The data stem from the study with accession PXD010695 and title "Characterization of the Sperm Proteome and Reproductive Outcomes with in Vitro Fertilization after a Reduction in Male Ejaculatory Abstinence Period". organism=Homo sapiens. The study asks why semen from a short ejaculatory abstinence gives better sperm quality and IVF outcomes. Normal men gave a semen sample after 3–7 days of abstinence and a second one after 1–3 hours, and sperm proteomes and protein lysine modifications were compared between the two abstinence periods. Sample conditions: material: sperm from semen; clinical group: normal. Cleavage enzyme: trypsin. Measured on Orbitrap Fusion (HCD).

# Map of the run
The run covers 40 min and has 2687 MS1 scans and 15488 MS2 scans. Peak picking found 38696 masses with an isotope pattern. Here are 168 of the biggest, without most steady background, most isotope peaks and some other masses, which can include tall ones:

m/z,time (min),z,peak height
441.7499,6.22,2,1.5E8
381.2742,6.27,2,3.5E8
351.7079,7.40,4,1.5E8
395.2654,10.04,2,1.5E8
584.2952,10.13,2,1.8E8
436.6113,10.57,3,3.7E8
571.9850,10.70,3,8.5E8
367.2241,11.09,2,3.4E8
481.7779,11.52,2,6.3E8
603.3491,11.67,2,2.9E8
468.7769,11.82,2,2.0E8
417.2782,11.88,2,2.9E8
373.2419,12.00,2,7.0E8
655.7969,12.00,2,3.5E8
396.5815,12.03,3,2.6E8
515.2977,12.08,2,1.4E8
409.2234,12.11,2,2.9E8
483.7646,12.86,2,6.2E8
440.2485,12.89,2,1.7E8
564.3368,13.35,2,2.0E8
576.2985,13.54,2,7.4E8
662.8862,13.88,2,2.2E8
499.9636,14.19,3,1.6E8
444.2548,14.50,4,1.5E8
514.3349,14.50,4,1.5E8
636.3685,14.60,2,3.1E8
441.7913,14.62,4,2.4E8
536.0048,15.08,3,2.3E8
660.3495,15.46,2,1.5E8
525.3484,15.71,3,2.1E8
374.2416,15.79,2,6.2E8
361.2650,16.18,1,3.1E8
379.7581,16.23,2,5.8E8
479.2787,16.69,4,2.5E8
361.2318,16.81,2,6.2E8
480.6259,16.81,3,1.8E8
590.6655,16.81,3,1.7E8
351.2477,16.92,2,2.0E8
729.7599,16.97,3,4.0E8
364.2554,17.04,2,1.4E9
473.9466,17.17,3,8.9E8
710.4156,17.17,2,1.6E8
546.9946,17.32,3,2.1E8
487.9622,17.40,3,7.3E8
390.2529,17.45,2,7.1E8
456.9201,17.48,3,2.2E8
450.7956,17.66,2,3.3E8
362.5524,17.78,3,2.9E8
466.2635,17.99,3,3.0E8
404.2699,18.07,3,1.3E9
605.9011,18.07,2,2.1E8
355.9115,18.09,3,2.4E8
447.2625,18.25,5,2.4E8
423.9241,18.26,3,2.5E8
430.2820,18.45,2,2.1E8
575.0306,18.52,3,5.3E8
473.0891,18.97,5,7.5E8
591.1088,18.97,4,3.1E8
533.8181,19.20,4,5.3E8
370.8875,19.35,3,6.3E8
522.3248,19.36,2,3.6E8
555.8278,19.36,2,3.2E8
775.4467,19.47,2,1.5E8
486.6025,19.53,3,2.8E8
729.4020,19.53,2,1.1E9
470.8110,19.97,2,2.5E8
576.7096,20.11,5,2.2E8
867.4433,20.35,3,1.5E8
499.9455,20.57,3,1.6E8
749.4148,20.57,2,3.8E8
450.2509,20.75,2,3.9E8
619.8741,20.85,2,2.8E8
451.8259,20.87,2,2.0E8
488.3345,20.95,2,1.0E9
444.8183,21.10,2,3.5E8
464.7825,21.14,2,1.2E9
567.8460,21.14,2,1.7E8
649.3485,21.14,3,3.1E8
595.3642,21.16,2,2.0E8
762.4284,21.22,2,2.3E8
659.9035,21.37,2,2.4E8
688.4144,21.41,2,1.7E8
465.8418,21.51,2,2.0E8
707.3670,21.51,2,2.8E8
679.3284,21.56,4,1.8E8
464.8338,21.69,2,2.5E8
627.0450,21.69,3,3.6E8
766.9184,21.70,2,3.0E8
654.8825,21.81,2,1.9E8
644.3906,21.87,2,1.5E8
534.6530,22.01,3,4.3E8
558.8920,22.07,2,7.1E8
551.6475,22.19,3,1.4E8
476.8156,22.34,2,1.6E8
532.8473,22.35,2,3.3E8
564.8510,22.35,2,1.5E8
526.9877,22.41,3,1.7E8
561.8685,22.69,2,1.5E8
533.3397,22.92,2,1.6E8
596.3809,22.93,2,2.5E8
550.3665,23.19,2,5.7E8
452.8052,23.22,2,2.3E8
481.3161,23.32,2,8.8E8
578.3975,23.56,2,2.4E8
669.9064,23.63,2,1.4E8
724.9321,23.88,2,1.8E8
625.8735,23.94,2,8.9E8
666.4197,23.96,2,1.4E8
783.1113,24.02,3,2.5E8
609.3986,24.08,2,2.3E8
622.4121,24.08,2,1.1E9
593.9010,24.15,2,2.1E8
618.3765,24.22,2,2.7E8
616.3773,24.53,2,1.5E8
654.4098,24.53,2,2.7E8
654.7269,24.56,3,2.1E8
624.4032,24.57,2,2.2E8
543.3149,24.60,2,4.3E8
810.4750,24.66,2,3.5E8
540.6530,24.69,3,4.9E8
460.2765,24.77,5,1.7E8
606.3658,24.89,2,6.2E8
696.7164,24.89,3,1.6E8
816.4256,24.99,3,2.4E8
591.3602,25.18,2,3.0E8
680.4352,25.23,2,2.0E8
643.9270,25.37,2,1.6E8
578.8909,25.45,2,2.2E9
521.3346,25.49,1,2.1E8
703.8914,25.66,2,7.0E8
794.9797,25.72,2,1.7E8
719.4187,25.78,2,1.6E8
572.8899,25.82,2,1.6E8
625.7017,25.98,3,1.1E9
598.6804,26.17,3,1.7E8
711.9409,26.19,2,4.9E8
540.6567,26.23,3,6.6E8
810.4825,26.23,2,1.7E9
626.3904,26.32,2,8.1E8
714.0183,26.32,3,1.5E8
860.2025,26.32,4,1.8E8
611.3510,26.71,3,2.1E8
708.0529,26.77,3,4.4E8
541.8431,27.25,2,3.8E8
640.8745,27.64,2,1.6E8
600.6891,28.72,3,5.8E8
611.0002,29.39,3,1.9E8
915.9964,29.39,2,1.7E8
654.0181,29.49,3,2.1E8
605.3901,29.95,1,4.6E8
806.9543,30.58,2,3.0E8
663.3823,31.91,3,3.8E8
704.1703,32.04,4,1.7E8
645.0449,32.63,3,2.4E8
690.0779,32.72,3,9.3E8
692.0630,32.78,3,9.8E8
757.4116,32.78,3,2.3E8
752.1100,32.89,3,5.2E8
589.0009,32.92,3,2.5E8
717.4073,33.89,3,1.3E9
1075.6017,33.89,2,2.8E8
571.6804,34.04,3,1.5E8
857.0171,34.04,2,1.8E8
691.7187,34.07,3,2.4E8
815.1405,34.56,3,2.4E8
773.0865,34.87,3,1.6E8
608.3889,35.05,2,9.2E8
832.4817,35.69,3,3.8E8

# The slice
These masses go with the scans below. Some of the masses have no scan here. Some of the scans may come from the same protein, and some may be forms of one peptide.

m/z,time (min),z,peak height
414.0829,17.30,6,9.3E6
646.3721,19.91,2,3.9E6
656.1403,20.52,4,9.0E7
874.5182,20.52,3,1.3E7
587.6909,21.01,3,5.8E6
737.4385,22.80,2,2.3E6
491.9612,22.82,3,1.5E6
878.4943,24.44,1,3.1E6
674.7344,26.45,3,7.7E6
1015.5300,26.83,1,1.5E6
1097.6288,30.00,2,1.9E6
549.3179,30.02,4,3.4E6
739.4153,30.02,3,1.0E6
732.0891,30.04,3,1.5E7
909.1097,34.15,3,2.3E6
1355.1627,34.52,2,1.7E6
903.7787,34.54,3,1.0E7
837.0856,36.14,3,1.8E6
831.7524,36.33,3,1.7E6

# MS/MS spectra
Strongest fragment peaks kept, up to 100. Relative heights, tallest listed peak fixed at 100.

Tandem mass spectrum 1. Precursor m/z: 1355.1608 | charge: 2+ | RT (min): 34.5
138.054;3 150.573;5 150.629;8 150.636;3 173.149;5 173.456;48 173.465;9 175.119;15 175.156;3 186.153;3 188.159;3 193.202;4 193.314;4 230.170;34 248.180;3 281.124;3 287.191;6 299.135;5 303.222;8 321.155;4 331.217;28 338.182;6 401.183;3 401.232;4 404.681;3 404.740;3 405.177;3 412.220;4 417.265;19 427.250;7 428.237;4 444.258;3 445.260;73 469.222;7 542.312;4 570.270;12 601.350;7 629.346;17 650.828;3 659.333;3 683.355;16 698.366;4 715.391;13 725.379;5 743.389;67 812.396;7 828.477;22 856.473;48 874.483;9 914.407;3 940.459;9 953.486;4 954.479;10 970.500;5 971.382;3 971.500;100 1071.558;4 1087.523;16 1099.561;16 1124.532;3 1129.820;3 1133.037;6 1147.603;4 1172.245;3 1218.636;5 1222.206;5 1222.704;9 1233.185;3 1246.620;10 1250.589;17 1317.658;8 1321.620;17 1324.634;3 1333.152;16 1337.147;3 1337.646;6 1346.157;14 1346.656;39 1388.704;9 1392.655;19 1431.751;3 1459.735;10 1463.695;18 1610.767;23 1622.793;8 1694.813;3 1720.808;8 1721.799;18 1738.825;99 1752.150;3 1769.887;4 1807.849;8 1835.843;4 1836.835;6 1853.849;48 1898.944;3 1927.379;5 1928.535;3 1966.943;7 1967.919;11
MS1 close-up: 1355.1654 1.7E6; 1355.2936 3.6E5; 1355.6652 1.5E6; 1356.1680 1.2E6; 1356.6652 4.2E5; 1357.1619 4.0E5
Match: (tmt)-TNPSNIN(deam)QFAAAYFQELTMYR, probability 99%
Protein: Calcium-binding tyrosine phosphorylation-regulated protein (CABYR, O75952)
Interpreted peaks:
ion	m/z
b7+	971.500
y14+	1738.825
b2+	445.260
b5+	743.389
b6+	856.473
y15+	1853.849
p-NH3++	1346.656
intact tag	230.170
b1+	331.217
y13+	1610.767
a6+	828.477
y11+	1392.655
a2+	417.265
y14-NH3+	1721.799
y12+	1463.695
y10+	1321.620
y9+	1250.589
b4+	629.346
b8+	1099.561
y8+	1087.523
y5+	683.355
y1+	175.119
p-H2O++	1346.157
a5+	715.391
y4+	570.270
b12+	1459.735
b9+	1246.620
b7-NH3+	954.479
y7+	940.459
b11+	1388.704
b10+	1317.658
y14-H2O+	1720.808
b13+	1622.793
a1+	303.222
y6+	812.396
b2-H2O+	427.250
y3+	469.222
a4+	601.350
y16+	1966.943
y19++	1133.037
y15-NH3+	1836.835
y2+	338.182
b5-H2O+	725.379
internal NPS	299.135
a9+	1218.636
b3+	542.312
y2-NH3+	321.155
internal PSNI	412.220
a8+	1071.558
b7-H2O+	953.486
y15-H2O+	1835.843
b2-NH3+	428.237
y19-NH3++	1124.532
a12+	1431.751
internal NPS-H2O	281.124
internal FQE	405.177

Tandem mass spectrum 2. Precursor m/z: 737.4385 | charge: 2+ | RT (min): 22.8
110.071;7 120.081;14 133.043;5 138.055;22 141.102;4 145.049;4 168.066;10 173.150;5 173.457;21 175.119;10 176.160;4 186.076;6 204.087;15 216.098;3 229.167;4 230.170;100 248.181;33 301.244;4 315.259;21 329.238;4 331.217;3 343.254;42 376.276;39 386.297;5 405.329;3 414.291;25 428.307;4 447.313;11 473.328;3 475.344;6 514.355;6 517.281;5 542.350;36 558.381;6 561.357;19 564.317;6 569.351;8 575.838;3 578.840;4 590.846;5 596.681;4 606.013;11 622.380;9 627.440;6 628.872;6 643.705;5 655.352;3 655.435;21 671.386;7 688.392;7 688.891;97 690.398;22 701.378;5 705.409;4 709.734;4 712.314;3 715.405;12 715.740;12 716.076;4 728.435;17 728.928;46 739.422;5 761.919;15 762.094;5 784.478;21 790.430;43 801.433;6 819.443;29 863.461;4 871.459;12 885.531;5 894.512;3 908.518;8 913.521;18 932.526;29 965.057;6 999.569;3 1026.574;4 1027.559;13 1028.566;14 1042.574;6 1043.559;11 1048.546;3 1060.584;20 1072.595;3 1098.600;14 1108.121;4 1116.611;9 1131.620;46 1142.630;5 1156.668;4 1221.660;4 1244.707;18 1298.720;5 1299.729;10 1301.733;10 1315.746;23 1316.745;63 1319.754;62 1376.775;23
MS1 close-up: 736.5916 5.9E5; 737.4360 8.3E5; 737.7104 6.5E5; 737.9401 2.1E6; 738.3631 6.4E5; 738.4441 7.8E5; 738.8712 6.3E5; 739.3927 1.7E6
Match: (tmt)-LAQLEENAK(tmt), probability 99%
Protein: Calcium-binding tyrosine phosphorylation-regulated protein (CABYR, O75952)
Interpreted peaks:
ion	m/z
intact tag	230.170
y8+	1131.620
p-NH3++	728.928
b1+	343.254
y1+	376.276
b3+	542.350
y6+	932.526
y5+	819.443
b2+	414.291
y4+	690.398
b5+	784.478
a1+	315.259
b4+	655.435
y7+	1060.584
y3+	561.357
b6+	913.521
p-H2O++	728.435
b7+ isotope	1028.566
b8+	1098.600
b7+	1027.559
y7-NH3+	1043.559
y2+	447.313
y7-H2O+	1042.574
a3+	514.355
y5-H2O+	801.433
a4+	627.440
a2+	386.297
a6+	885.531
a7+	999.569

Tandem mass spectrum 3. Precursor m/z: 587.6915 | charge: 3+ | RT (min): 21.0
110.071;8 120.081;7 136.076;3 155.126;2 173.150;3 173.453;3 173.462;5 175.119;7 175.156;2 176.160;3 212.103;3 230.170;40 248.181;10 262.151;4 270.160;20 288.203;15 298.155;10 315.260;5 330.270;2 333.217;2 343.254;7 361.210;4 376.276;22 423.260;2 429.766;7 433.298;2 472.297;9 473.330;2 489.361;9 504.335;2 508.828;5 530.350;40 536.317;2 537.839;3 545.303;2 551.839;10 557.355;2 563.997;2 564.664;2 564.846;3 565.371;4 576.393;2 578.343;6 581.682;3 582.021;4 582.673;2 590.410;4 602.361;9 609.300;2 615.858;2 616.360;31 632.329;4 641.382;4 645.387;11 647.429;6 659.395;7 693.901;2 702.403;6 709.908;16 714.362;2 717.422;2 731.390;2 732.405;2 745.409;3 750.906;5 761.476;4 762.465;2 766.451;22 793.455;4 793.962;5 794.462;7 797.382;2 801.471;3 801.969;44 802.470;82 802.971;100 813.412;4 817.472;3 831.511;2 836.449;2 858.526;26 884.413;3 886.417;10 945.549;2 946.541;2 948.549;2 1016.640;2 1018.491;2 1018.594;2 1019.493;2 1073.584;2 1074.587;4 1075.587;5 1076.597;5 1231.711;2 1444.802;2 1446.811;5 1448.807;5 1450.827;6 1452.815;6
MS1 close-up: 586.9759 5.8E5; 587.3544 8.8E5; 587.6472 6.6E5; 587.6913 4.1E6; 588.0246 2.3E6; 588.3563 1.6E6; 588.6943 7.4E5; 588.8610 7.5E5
Match: (tmt)-LEC(cam)LK(tmt)EPGK(tmt), probability 99%
Protein: Calcium-binding tyrosine phosphorylation-regulated protein (CABYR, O75952)
Interpreted peaks:
ion	m/z
y3+	530.350
intact tag	230.170
b6++	616.360
y1+	376.276
y8++	709.908
y7++	645.387
b5++	551.839
b2+	472.297
b1+	343.254
y4+	659.395
y5++	508.828
a1+	315.260
p-H2O+++ isotope	582.021
b3+	632.329
y6++	565.371
y4-H2O+	641.382
b4+	745.409
p-H2O+++	581.682
b6+	1231.711
y2+	433.298

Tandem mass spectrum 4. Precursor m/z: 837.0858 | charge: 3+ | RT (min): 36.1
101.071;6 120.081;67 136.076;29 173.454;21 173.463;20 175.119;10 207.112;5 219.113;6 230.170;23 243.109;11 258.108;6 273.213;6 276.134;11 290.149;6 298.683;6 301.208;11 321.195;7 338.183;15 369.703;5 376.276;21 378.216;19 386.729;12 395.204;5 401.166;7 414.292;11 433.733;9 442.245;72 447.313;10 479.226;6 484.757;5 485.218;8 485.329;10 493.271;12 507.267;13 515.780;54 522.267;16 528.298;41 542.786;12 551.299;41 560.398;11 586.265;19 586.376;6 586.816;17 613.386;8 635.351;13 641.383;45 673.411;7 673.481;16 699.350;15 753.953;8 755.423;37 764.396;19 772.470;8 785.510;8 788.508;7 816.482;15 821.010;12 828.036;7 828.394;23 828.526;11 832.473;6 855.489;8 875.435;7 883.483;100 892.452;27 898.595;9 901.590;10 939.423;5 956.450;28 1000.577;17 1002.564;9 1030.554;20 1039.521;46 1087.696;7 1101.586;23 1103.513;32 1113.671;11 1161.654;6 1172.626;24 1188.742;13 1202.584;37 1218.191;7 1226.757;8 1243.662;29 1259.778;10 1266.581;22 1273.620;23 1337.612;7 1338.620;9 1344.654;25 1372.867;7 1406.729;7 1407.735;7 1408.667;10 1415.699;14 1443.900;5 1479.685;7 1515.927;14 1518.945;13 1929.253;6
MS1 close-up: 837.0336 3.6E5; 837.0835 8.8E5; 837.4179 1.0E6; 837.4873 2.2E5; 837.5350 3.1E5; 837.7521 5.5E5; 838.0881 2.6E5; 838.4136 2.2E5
Match: (tmt)-PSNINQFAAAYFQELTM(ox)YR, probability 99%
Protein: Calcium-binding tyrosine phosphorylation-regulated protein (CABYR, O75952)
Interpreted peaks:
ion	m/z
b6+	883.483
imm(F)	120.081
y8-CH4SO+	1039.521
b4+	641.383
b3+	528.298
b5+	755.423
y9-CH4SO+	1202.584
y8+	1103.513
imm(Y)	136.076
b10+	1243.662
y7+	956.450
y7-CH4SO+	892.452
y11-CH4SO+	1344.654
b9+	1172.626
y6+	828.394
b8+	1101.586
y10-CH4SO+	1273.620
intact tag	230.170
y9+	1266.581
b7+	1030.554
y6-CH4SO+	764.396
y4+	586.265
y4-CH4SO+	522.267
y2+	338.183
y5+	699.350
y12-CH4SO+	1415.699
y5-CH4SO+	635.351
y3++	243.109
y1+	175.119
y11+	1408.667
y10+ isotope	1338.620
a6+	855.489
y3+	485.218
a4+	613.386
b11+ isotope	1407.735
y12+	1479.685
b11+	1406.729
y10+	1337.612
internal FAA	290.149
imm(Q)	101.071
y7-NH3+	939.423

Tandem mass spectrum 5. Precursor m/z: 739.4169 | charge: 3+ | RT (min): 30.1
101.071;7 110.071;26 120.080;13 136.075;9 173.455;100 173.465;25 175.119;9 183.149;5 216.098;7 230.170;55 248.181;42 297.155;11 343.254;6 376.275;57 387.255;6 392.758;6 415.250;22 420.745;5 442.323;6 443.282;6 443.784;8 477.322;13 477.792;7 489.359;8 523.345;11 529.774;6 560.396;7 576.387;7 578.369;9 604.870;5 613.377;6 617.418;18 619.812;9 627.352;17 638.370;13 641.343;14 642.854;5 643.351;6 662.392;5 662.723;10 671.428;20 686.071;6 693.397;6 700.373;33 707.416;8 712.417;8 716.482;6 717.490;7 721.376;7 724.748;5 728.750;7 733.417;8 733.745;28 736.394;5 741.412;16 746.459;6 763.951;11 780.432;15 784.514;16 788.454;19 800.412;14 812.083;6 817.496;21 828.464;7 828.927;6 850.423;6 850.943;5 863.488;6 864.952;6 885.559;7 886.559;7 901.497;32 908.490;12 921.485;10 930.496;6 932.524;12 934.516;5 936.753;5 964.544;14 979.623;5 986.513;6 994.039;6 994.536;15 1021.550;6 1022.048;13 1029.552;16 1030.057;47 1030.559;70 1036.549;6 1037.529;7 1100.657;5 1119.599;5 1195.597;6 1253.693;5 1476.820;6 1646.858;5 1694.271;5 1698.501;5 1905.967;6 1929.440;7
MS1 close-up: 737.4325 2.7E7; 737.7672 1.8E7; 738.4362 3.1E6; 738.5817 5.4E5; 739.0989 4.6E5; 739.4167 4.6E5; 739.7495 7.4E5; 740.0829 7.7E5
Match: unidentified

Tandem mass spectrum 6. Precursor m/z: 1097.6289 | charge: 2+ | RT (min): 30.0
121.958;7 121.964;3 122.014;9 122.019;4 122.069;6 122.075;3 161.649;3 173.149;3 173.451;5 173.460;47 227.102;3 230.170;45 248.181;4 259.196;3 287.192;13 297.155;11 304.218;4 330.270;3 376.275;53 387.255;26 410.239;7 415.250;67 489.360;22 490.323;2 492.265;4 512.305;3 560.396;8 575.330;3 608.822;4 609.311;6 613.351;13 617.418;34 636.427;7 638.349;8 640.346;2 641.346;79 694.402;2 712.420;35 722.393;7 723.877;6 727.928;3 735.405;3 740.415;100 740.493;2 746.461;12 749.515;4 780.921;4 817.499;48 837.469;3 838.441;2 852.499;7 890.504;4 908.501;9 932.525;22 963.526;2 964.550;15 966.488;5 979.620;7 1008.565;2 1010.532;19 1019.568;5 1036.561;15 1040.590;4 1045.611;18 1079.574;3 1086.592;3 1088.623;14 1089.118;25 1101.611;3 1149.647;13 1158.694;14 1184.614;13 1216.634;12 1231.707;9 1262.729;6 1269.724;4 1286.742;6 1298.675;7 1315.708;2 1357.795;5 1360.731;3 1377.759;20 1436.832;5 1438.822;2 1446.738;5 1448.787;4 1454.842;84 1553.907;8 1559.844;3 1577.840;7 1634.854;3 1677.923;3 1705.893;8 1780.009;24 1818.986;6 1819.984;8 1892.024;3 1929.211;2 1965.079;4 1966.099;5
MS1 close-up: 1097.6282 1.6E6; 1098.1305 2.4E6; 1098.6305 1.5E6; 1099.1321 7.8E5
Match: (tmt)-GQPEVPAQLLDAEGAIK(tmt), probability 99%
Protein: Calcium-binding tyrosine phosphorylation-regulated protein (CABYR, O75952)
Interpreted peaks:
ion	m/z
b5+	740.415
y12+	1454.842
b4+	641.346
b2+	415.250
y1+	376.275
y6+	817.499
intact tag	230.170
a5+	712.420
y4+	617.418
a2+	387.255
p-NH3++	1089.118
y15+	1780.009
y7+	932.525
y2+	489.360
b11+	1377.759
y8+	1045.611
b8+	1036.561
p-H2O++	1088.623
y9+	1158.694
b9+	1149.647
b1+	287.192
a4+	613.351
y5+	746.461
internal PAQ	297.155
b7+	908.501
y13+	1553.907
internal PAQLLD	638.349
y3+	560.396
b16+ isotope	1819.984
b15+	1705.893
b13+	1577.840
internal PAQL	410.239
b10+	1262.729
b16+	1818.986
y10+	1286.742
y12-H2O+	1436.832
y11+	1357.795
y15++	890.504
y10-NH3+	1269.724
b12+	1448.787
y12++	727.928
a1+	259.196
b14+	1634.854
b11-NH3+	1360.731
internal PE	227.102
b6+	837.469
b3+	512.305
a8+	1008.565

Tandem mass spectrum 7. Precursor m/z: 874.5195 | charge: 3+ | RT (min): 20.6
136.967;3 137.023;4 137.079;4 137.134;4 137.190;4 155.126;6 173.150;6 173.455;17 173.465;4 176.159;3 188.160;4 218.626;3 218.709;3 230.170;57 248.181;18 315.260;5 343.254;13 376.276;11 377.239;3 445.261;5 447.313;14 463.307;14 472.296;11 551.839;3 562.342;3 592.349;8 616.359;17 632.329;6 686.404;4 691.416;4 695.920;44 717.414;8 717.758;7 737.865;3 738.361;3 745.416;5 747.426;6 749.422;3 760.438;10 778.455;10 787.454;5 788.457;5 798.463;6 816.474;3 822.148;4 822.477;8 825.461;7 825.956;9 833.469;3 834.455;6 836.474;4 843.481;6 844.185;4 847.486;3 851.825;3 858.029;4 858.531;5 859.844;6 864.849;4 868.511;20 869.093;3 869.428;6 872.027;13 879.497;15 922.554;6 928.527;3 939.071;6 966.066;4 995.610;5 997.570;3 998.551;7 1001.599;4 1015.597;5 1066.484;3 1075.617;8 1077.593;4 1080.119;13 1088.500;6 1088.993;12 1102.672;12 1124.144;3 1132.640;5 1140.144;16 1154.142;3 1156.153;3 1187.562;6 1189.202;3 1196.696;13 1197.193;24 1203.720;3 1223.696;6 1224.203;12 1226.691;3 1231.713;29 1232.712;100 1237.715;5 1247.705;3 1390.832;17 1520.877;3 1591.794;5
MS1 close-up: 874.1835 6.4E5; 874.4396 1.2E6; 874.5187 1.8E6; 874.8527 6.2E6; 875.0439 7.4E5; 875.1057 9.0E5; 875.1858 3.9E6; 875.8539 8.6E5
Relative to scan 3, this peptide measures about 860.48 Da heavier. The peaks in common include that scan's b1+, b2+, b3+, b4+, b5++, b6+, b6++ and y1+. Moved by the same mass, divided by the ion's charge: scan 3's y3+ to 1390.832 (y9+ here), y5++ to 939.071 (y11++ here), y6++ to 995.610 (y12++ here), y7++ to 1075.617 (y13++ here), y8++ to 1140.144 (y14++ here).
Match: (tmt)-LEC(cam)LK(tmt)EPGK(tmt)TSVESK(tmt), probability 99%
Protein: Calcium-binding tyrosine phosphorylation-regulated protein (CABYR, O75952)
Interpreted peaks:
ion	m/z
intact tag	230.170
y9++	695.920
b6+	1231.713
p-H2O+++	868.511
y9+	1390.832
b6++	616.359
y14++	1140.144
y6+	879.497
y2+	463.307
b9++	872.027
b1+	343.254
b13++	1080.119
b5+	1102.672
b2+	472.296
y1+	376.276
y5+	778.455
y10++	760.438
y3+	592.349
a4+	717.414
y13++	1075.617
y11++	939.071
b3+	632.329
b10++	922.554
b12++	1015.597
b4+	745.416
y12++	995.610
a1+	315.260
b11++	966.066
y4+	691.416
b5++	551.839
a6+	1203.720

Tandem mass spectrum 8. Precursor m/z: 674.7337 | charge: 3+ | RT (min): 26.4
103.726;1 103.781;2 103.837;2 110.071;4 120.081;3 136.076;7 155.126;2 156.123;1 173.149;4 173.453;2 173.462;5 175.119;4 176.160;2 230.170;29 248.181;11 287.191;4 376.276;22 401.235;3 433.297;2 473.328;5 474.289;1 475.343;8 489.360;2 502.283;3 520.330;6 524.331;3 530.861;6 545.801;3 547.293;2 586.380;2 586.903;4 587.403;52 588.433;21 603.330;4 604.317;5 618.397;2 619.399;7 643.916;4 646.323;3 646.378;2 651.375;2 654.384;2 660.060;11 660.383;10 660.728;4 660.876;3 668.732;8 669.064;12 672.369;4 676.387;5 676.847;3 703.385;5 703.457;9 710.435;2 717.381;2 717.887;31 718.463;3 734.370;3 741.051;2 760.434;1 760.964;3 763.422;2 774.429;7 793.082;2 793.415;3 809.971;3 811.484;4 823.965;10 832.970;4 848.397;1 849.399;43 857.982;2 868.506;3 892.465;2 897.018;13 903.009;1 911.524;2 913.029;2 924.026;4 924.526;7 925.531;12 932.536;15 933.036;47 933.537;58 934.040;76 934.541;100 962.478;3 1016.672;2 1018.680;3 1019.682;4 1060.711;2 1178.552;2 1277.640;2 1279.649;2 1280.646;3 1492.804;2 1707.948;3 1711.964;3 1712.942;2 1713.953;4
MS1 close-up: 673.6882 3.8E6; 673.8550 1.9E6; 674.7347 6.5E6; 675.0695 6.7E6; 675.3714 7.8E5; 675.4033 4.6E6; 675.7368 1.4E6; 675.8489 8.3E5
Match: (tmt)-GNTTMDIK(tmt)DLVK(tmt), probability 99%
Protein: Calcium-binding tyrosine phosphorylation-regulated protein (CABYR, O75952)
Interpreted peaks:
ion	m/z
y6++	587.403
b6+	849.399
b9++	717.887
intact tag	230.170
y1+	376.276
y3+	588.433
p-NH3+++	669.064
b11++	823.965
y4+	703.457
p-H2O+++	668.732
y2+	475.343
b10++	774.429
y5++	530.861
b4+	603.330
y10++	811.484
b1+	287.191
y9++	760.964
b3+	502.283
b7+	962.478
b2+	401.235
y11++	868.506
b5+	734.370
y8++	710.435
internal DIK(tmt)	586.380
y5+	1060.711
b8-H2O++	651.375
a3+	474.289

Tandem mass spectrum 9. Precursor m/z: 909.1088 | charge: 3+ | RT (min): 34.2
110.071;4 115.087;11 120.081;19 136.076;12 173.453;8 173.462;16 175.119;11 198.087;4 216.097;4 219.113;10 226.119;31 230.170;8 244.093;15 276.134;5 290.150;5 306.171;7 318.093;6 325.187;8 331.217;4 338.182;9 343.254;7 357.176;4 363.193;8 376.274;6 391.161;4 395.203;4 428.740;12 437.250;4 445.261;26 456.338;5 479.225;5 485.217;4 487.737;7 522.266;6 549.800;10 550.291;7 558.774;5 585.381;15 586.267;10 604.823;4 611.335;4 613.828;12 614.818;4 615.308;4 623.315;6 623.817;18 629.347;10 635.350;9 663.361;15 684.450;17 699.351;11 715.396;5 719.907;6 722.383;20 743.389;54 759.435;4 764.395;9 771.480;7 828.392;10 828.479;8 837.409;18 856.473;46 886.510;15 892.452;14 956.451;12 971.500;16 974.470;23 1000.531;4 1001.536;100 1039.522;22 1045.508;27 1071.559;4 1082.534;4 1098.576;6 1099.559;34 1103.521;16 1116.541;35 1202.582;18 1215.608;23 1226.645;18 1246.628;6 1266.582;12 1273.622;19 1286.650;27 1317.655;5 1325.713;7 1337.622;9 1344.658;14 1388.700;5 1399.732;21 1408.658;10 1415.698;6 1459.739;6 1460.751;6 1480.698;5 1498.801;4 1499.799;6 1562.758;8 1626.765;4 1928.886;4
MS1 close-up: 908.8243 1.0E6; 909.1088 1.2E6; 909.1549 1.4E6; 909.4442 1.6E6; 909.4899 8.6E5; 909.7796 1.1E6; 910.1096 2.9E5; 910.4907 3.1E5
Against scan 1, this peptide measures about 16.00 Da heavier. Shared peaks include that scan's b7+, b8+, b9+, b10+, b11+, b12+, y1+ and y2+. Shifted by that mass: scan 1's y3+ to 485.217, y4+ to 586.267, y5+ to 699.351, y6+ to 828.392, y7+ to 956.451.
Match: (tmt)-TNPSNIN(deam)QFAAAYFQELTM(ox)YR, probability 98%
Protein: Calcium-binding tyrosine phosphorylation-regulated protein (CABYR, O75952)
Interpreted peaks:
ion	m/z
b5+	743.389
b6+	856.473
b8+	1099.559
b2+	445.261
y8-CH4SO+	1039.522
y10-CH4SO+	1273.622
imm(F)	120.081
y9-CH4SO+	1202.582
y8+	1103.521
b7+	971.500
y11-CH4SO+	1344.658
y7-CH4SO+	892.452
y7+	956.451
y9+	1266.582
imm(Y)	136.076
y1+	175.119
y5+	699.351
y6+	828.392
b4+	629.347
y4+	586.267
y11+	1408.658
y6-CH4SO+	764.395
y2+	338.182
y10+	1337.622
y5-CH4SO+	635.350
intact tag	230.170
y13-CH4SO+	1562.758
a6+	828.479
y12-CH4SO+	1415.698
b12+ isotope	1460.751
y4-CH4SO+	522.266
b12+	1459.739
b9+	1246.628
internal FAA	290.150
b10+	1317.655
b11+	1388.700
a5+	715.396
b4-H2O+	611.335
internal N(deam)QF	391.161
y3+	485.217
b1+	331.217
a8+	1071.559
y13+	1626.765
b8-NH3+	1082.534
internal IN(deam)Q	357.176

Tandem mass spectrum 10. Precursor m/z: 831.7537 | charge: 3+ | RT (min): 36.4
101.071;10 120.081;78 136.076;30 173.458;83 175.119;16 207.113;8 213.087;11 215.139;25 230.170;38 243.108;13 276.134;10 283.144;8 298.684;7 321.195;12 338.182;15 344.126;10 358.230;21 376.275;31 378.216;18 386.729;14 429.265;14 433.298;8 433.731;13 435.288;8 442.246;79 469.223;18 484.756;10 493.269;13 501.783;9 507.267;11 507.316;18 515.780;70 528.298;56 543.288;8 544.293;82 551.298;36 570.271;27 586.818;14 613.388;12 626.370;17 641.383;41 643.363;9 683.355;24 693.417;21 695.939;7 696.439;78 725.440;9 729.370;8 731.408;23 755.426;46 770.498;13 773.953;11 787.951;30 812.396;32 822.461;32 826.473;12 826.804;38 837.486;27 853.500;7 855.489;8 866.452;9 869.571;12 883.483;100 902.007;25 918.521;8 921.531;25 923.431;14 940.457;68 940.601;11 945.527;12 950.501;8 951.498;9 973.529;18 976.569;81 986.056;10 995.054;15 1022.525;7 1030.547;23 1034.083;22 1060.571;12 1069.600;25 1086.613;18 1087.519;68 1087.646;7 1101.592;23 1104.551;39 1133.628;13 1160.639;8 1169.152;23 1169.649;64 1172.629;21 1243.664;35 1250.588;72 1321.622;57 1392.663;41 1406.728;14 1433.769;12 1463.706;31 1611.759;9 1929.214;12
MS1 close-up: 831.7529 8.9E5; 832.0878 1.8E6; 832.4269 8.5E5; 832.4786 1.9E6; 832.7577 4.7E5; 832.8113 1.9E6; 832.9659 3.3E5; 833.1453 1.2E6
Against scan 4, this peptide measures about 16.00 Da lighter. Recurring here: scan 4's b6+, b7+, b8+, b9+, b10+, b11+, y1+ and y2+. Shifted by that mass: scan 4's y3+ to 469.223, y4+ to 570.271, y5+ to 683.355, y6+ to 812.396, y7+ to 940.457.
Match: (tmt)-PSNINQFAAAYFQELTMYR, probability 99%
Protein: Calcium-binding tyrosine phosphorylation-regulated protein (CABYR, O75952)
Interpreted peaks:
ion	m/z
b6+	883.483
imm(F)	120.081
y9+	1250.588
y7+	940.457
y8+	1087.519
y10+	1321.622
b3+	528.298
b5+	755.426
b4+	641.383
y11+	1392.663
intact tag	230.170
b10+	1243.664
y6+	812.396
y12+	1463.706
imm(Y)	136.076
y4+	570.271
y5+	683.355
b8+	1101.592
b7+	1030.547
b9+	1172.629
y3+	469.223
y1+	175.119
y2+	338.182
y7-NH3+	923.431
b11+	1406.728
a4+	613.388
imm(Q)	101.071
b6-NH3+	866.452
a6+	855.489

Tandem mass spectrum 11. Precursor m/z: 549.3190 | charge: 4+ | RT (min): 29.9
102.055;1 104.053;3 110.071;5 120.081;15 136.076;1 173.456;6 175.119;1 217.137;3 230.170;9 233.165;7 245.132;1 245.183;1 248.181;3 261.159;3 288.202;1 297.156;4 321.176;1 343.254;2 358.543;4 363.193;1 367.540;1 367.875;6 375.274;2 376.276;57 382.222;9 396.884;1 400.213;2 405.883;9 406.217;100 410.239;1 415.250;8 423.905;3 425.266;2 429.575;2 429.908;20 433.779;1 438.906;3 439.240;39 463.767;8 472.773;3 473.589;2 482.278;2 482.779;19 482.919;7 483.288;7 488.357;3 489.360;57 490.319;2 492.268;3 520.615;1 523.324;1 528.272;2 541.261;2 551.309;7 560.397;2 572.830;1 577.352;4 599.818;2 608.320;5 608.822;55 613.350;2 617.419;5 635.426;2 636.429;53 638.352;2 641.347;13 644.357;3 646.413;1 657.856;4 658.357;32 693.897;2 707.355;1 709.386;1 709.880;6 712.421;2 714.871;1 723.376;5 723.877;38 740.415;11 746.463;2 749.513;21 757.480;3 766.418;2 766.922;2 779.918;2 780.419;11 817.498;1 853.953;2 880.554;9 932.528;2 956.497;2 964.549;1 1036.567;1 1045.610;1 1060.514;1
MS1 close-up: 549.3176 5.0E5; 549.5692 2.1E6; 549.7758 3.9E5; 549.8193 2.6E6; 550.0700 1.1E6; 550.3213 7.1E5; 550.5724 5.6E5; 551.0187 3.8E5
The same neutral mass as scan 6, at another charge and at about the same time. Shared peaks include scan 6's y1+, y2+, y3+, y4+, y5+, y6+, y7+ and y8+.
Match: (tmt)-GQPEVPAQLLDAEGAIK(tmt), probability 99%
Protein: Calcium-binding tyrosine phosphorylation-regulated protein (CABYR, O75952)
Interpreted peaks:
ion	m/z
y1+	376.276
y2+	489.360
b4+	641.347
b5+	740.415
intact tag	230.170
b2+	415.250
y4+	617.419
internal PAQ	297.156
a5+	712.421
internal PAQLLD	638.352
y3+	560.397
y7+	932.528
a4+	613.350
y5+	746.463
y2++	245.183
imm(E)	102.055
internal PAQL	410.239
y6+	817.498
y8+	1045.610
b8+	1036.567
internal PAQLL	523.324

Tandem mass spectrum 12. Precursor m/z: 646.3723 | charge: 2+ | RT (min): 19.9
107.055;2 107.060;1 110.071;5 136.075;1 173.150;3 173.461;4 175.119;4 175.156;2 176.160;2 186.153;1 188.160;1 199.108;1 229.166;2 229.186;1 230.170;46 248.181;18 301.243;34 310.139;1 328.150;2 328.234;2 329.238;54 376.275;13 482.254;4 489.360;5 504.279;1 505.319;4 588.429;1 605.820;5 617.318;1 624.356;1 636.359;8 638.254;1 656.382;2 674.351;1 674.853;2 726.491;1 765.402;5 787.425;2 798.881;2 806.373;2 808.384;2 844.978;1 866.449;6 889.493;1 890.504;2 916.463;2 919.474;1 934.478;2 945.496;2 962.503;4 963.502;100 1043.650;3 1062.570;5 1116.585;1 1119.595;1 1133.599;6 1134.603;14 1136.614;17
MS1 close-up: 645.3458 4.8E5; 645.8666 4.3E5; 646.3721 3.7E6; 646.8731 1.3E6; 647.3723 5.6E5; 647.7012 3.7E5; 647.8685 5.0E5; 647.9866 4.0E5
Match: (tmt)-VPTQ(deam)MEK(tmt), probability 99%
Protein: Calcium-binding tyrosine phosphorylation-regulated protein (CABYR, O75952)
Interpreted peaks:
ion	m/z
y6+	963.502
b1+	329.238
intact tag	230.170
a1+	301.243
y1+	376.275
y3+	636.359
y5+	866.449
y4+	765.402
y6++	482.254
y2+	505.319
b4+	656.382
b6+	916.463
y6-H2O+	945.496
internal PTQ(deam)	328.150
b5+	787.425
internal PT	199.108
internal PTQ(deam)-H2O	310.139

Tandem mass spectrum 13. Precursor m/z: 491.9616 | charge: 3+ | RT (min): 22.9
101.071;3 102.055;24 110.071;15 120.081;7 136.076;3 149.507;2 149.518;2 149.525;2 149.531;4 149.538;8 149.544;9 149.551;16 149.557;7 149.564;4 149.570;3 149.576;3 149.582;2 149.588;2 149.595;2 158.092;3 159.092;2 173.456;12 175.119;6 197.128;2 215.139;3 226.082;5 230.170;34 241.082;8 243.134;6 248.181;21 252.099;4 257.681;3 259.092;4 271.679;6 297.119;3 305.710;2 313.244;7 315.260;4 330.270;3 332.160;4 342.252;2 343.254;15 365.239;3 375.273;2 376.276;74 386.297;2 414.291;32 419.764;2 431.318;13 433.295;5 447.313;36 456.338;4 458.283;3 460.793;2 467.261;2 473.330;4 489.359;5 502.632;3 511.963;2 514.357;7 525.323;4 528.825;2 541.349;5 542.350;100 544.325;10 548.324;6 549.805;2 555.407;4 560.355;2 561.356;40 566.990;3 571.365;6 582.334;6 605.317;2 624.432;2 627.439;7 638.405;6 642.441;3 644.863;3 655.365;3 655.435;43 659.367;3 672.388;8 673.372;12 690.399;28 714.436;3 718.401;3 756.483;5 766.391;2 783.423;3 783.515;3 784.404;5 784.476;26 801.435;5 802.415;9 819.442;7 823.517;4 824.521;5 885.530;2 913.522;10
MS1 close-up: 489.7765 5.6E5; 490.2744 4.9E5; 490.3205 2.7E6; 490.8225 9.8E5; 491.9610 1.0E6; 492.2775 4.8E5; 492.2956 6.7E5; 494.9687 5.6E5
The same neutral mass as scan 2, at another charge and at about the same time. Recurring here: that scan's b4+, b5+, b6+, y1+, y2+, y3+, y4+ and y5+.
Match: (tmt)-LAQLEENAK(tmt), probability 99%
Protein: Calcium-binding tyrosine phosphorylation-regulated protein (CABYR, O75952)
Interpreted peaks:
ion	m/z
b3+	542.350
y1+	376.276
b4+	655.435
y3+	561.356
y2+	447.313
intact tag	230.170
b2+	414.291
y4+	690.399
b5+	784.476
imm(E)	102.055
b1+	343.254
y4-NH3+	673.372
y3-NH3+	544.325
b6+	913.522
y5-NH3+	802.415
y4-H2O+	672.388
internal EE-H2O	241.082
a4+	627.439
a3+	514.357
y5+	819.442
internal LE	243.134
b4-NH3+	638.405
y5-H2O+	801.435
a5+	756.483
a1+	315.260
b3-NH3+	525.323
internal EE	259.092
imm(Q)	101.071
internal LE-CO	215.139
a6+	885.530
a2+	386.297

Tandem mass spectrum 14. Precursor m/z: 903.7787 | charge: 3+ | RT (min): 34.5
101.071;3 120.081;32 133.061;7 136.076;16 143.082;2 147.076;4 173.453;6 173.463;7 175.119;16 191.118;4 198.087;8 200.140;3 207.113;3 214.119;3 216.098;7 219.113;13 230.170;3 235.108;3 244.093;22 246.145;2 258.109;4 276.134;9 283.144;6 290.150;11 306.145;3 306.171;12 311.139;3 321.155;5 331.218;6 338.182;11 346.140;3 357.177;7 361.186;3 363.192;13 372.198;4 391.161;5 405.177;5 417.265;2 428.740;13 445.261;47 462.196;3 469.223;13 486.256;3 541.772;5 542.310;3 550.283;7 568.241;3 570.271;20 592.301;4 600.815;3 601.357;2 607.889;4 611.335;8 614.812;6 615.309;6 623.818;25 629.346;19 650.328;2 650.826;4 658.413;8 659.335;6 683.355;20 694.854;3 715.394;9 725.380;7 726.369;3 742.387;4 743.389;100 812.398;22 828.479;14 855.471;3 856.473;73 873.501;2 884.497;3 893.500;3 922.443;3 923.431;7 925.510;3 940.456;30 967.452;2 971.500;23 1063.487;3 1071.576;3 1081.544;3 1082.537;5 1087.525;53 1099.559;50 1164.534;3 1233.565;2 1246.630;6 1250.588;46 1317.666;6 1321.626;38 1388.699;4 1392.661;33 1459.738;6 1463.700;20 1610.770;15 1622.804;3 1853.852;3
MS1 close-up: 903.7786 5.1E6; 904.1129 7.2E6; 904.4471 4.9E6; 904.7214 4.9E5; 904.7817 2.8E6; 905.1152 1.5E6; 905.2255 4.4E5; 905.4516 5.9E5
The same neutral mass as scan 1, in a different charge state and at about the same time. Recurring here: scan 1's y7+, y8+, y9+, y10+, y11+, y12+, y13+ and y15+.
Match: (tmt)-TNPSNIN(deam)QFAAAYFQELTMYR, probability 99%
Protein: Calcium-binding tyrosine phosphorylation-regulated protein (CABYR, O75952)
Interpreted peaks:
ion	m/z
b5+	743.389
b6+	856.473
y8+	1087.525
b8+	1099.559
b2+	445.261
y9+	1250.588
y10+	1321.626
y11+	1392.661
imm(F)	120.081
y7+	940.456
b7+	971.500
y6+	812.398
internal N(deam)Q	244.093
y4+	570.271
y12+	1463.700
y5+	683.355
b4+	629.346
imm(Y)	136.076
y1+	175.119
y13+	1610.770
a6+	828.479
y3+	469.223
internal FA	219.113
y2+	338.182
internal FAA	290.150
a5+	715.394
internal QF	276.134
b4-H2O+	611.335
b5-H2O+	725.380
internal IN(deam)Q	357.177
y7-NH3+	923.431
internal N(deam)Q-CO	216.098
b10+	1317.666
b9+	1246.630
b12+	1459.738
b1+	331.218
internal YF-CO	283.144
y2-NH3+	321.155
internal N(deam)QF	391.161
internal FQE	405.177
b8-NH3+	1082.537
b11+	1388.699
internal QE	258.109
internal FA-CO	191.118
b5-NH3+	726.369
y7-H2O+	922.443
y15+	1853.852
intact tag	230.170
internal AY-CO	207.113
imm(Q)	101.071
b13+	1622.804
b8-H2O+	1081.544
b3+	542.310
internal YFQE	568.241
internal AAA	214.119
internal FAAA	361.186
internal N(deam)QFA	462.196
internal AAY	306.145
internal AY	235.108
internal YF	311.139
y9-NH3+	1233.565
internal AA	143.082
a2+	417.265

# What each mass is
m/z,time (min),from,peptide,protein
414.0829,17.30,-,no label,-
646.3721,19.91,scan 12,(tmt)-VPTQ(deam)MEK(tmt),CABYR
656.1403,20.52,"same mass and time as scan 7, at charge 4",(tmt)-LEC(cam)LK(tmt)EPGK(tmt)TSVESK(tmt),CABYR
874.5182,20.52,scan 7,(tmt)-LEC(cam)LK(tmt)EPGK(tmt)TSVESK(tmt),CABYR
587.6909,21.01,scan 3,(tmt)-LEC(cam)LK(tmt)EPGK(tmt),CABYR
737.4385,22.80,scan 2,(tmt)-LAQLEENAK(tmt),CABYR
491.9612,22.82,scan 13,(tmt)-LAQLEENAK(tmt),CABYR
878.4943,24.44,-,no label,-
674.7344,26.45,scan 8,(tmt)-GNTTMDIK(tmt)DLVK(tmt),CABYR
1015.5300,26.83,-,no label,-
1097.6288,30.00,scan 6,(tmt)-GQPEVPAQLLDAEGAIK(tmt),CABYR
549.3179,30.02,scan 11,(tmt)-GQPEVPAQLLDAEGAIK(tmt),CABYR
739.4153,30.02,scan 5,no label,-
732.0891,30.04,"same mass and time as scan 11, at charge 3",(tmt)-GQPEVPAQLLDAEGAIK(tmt),CABYR
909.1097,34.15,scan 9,(tmt)-TNPSNIN(deam)QFAAAYFQELTM(ox)YR,CABYR
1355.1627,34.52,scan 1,(tmt)-TNPSNIN(deam)QFAAAYFQELTMYR,CABYR
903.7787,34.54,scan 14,(tmt)-TNPSNIN(deam)QFAAAYFQELTMYR,CABYR
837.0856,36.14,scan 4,(tmt)-PSNINQFAAAYFQELTM(ox)YR,CABYR
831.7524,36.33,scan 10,(tmt)-PSNINQFAAAYFQELTMYR,CABYR

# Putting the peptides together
- Scans 1, 2, 3, 4, 6, 7, 8, 9, 10, 11, 12, 13 and 14: 8 peptides of Calcium-binding tyrosine phosphorylation-regulated protein (CABYR, O75952). These scans cover residues 28-60, 80-101, 365-373 and 394-410 of its 493 residues.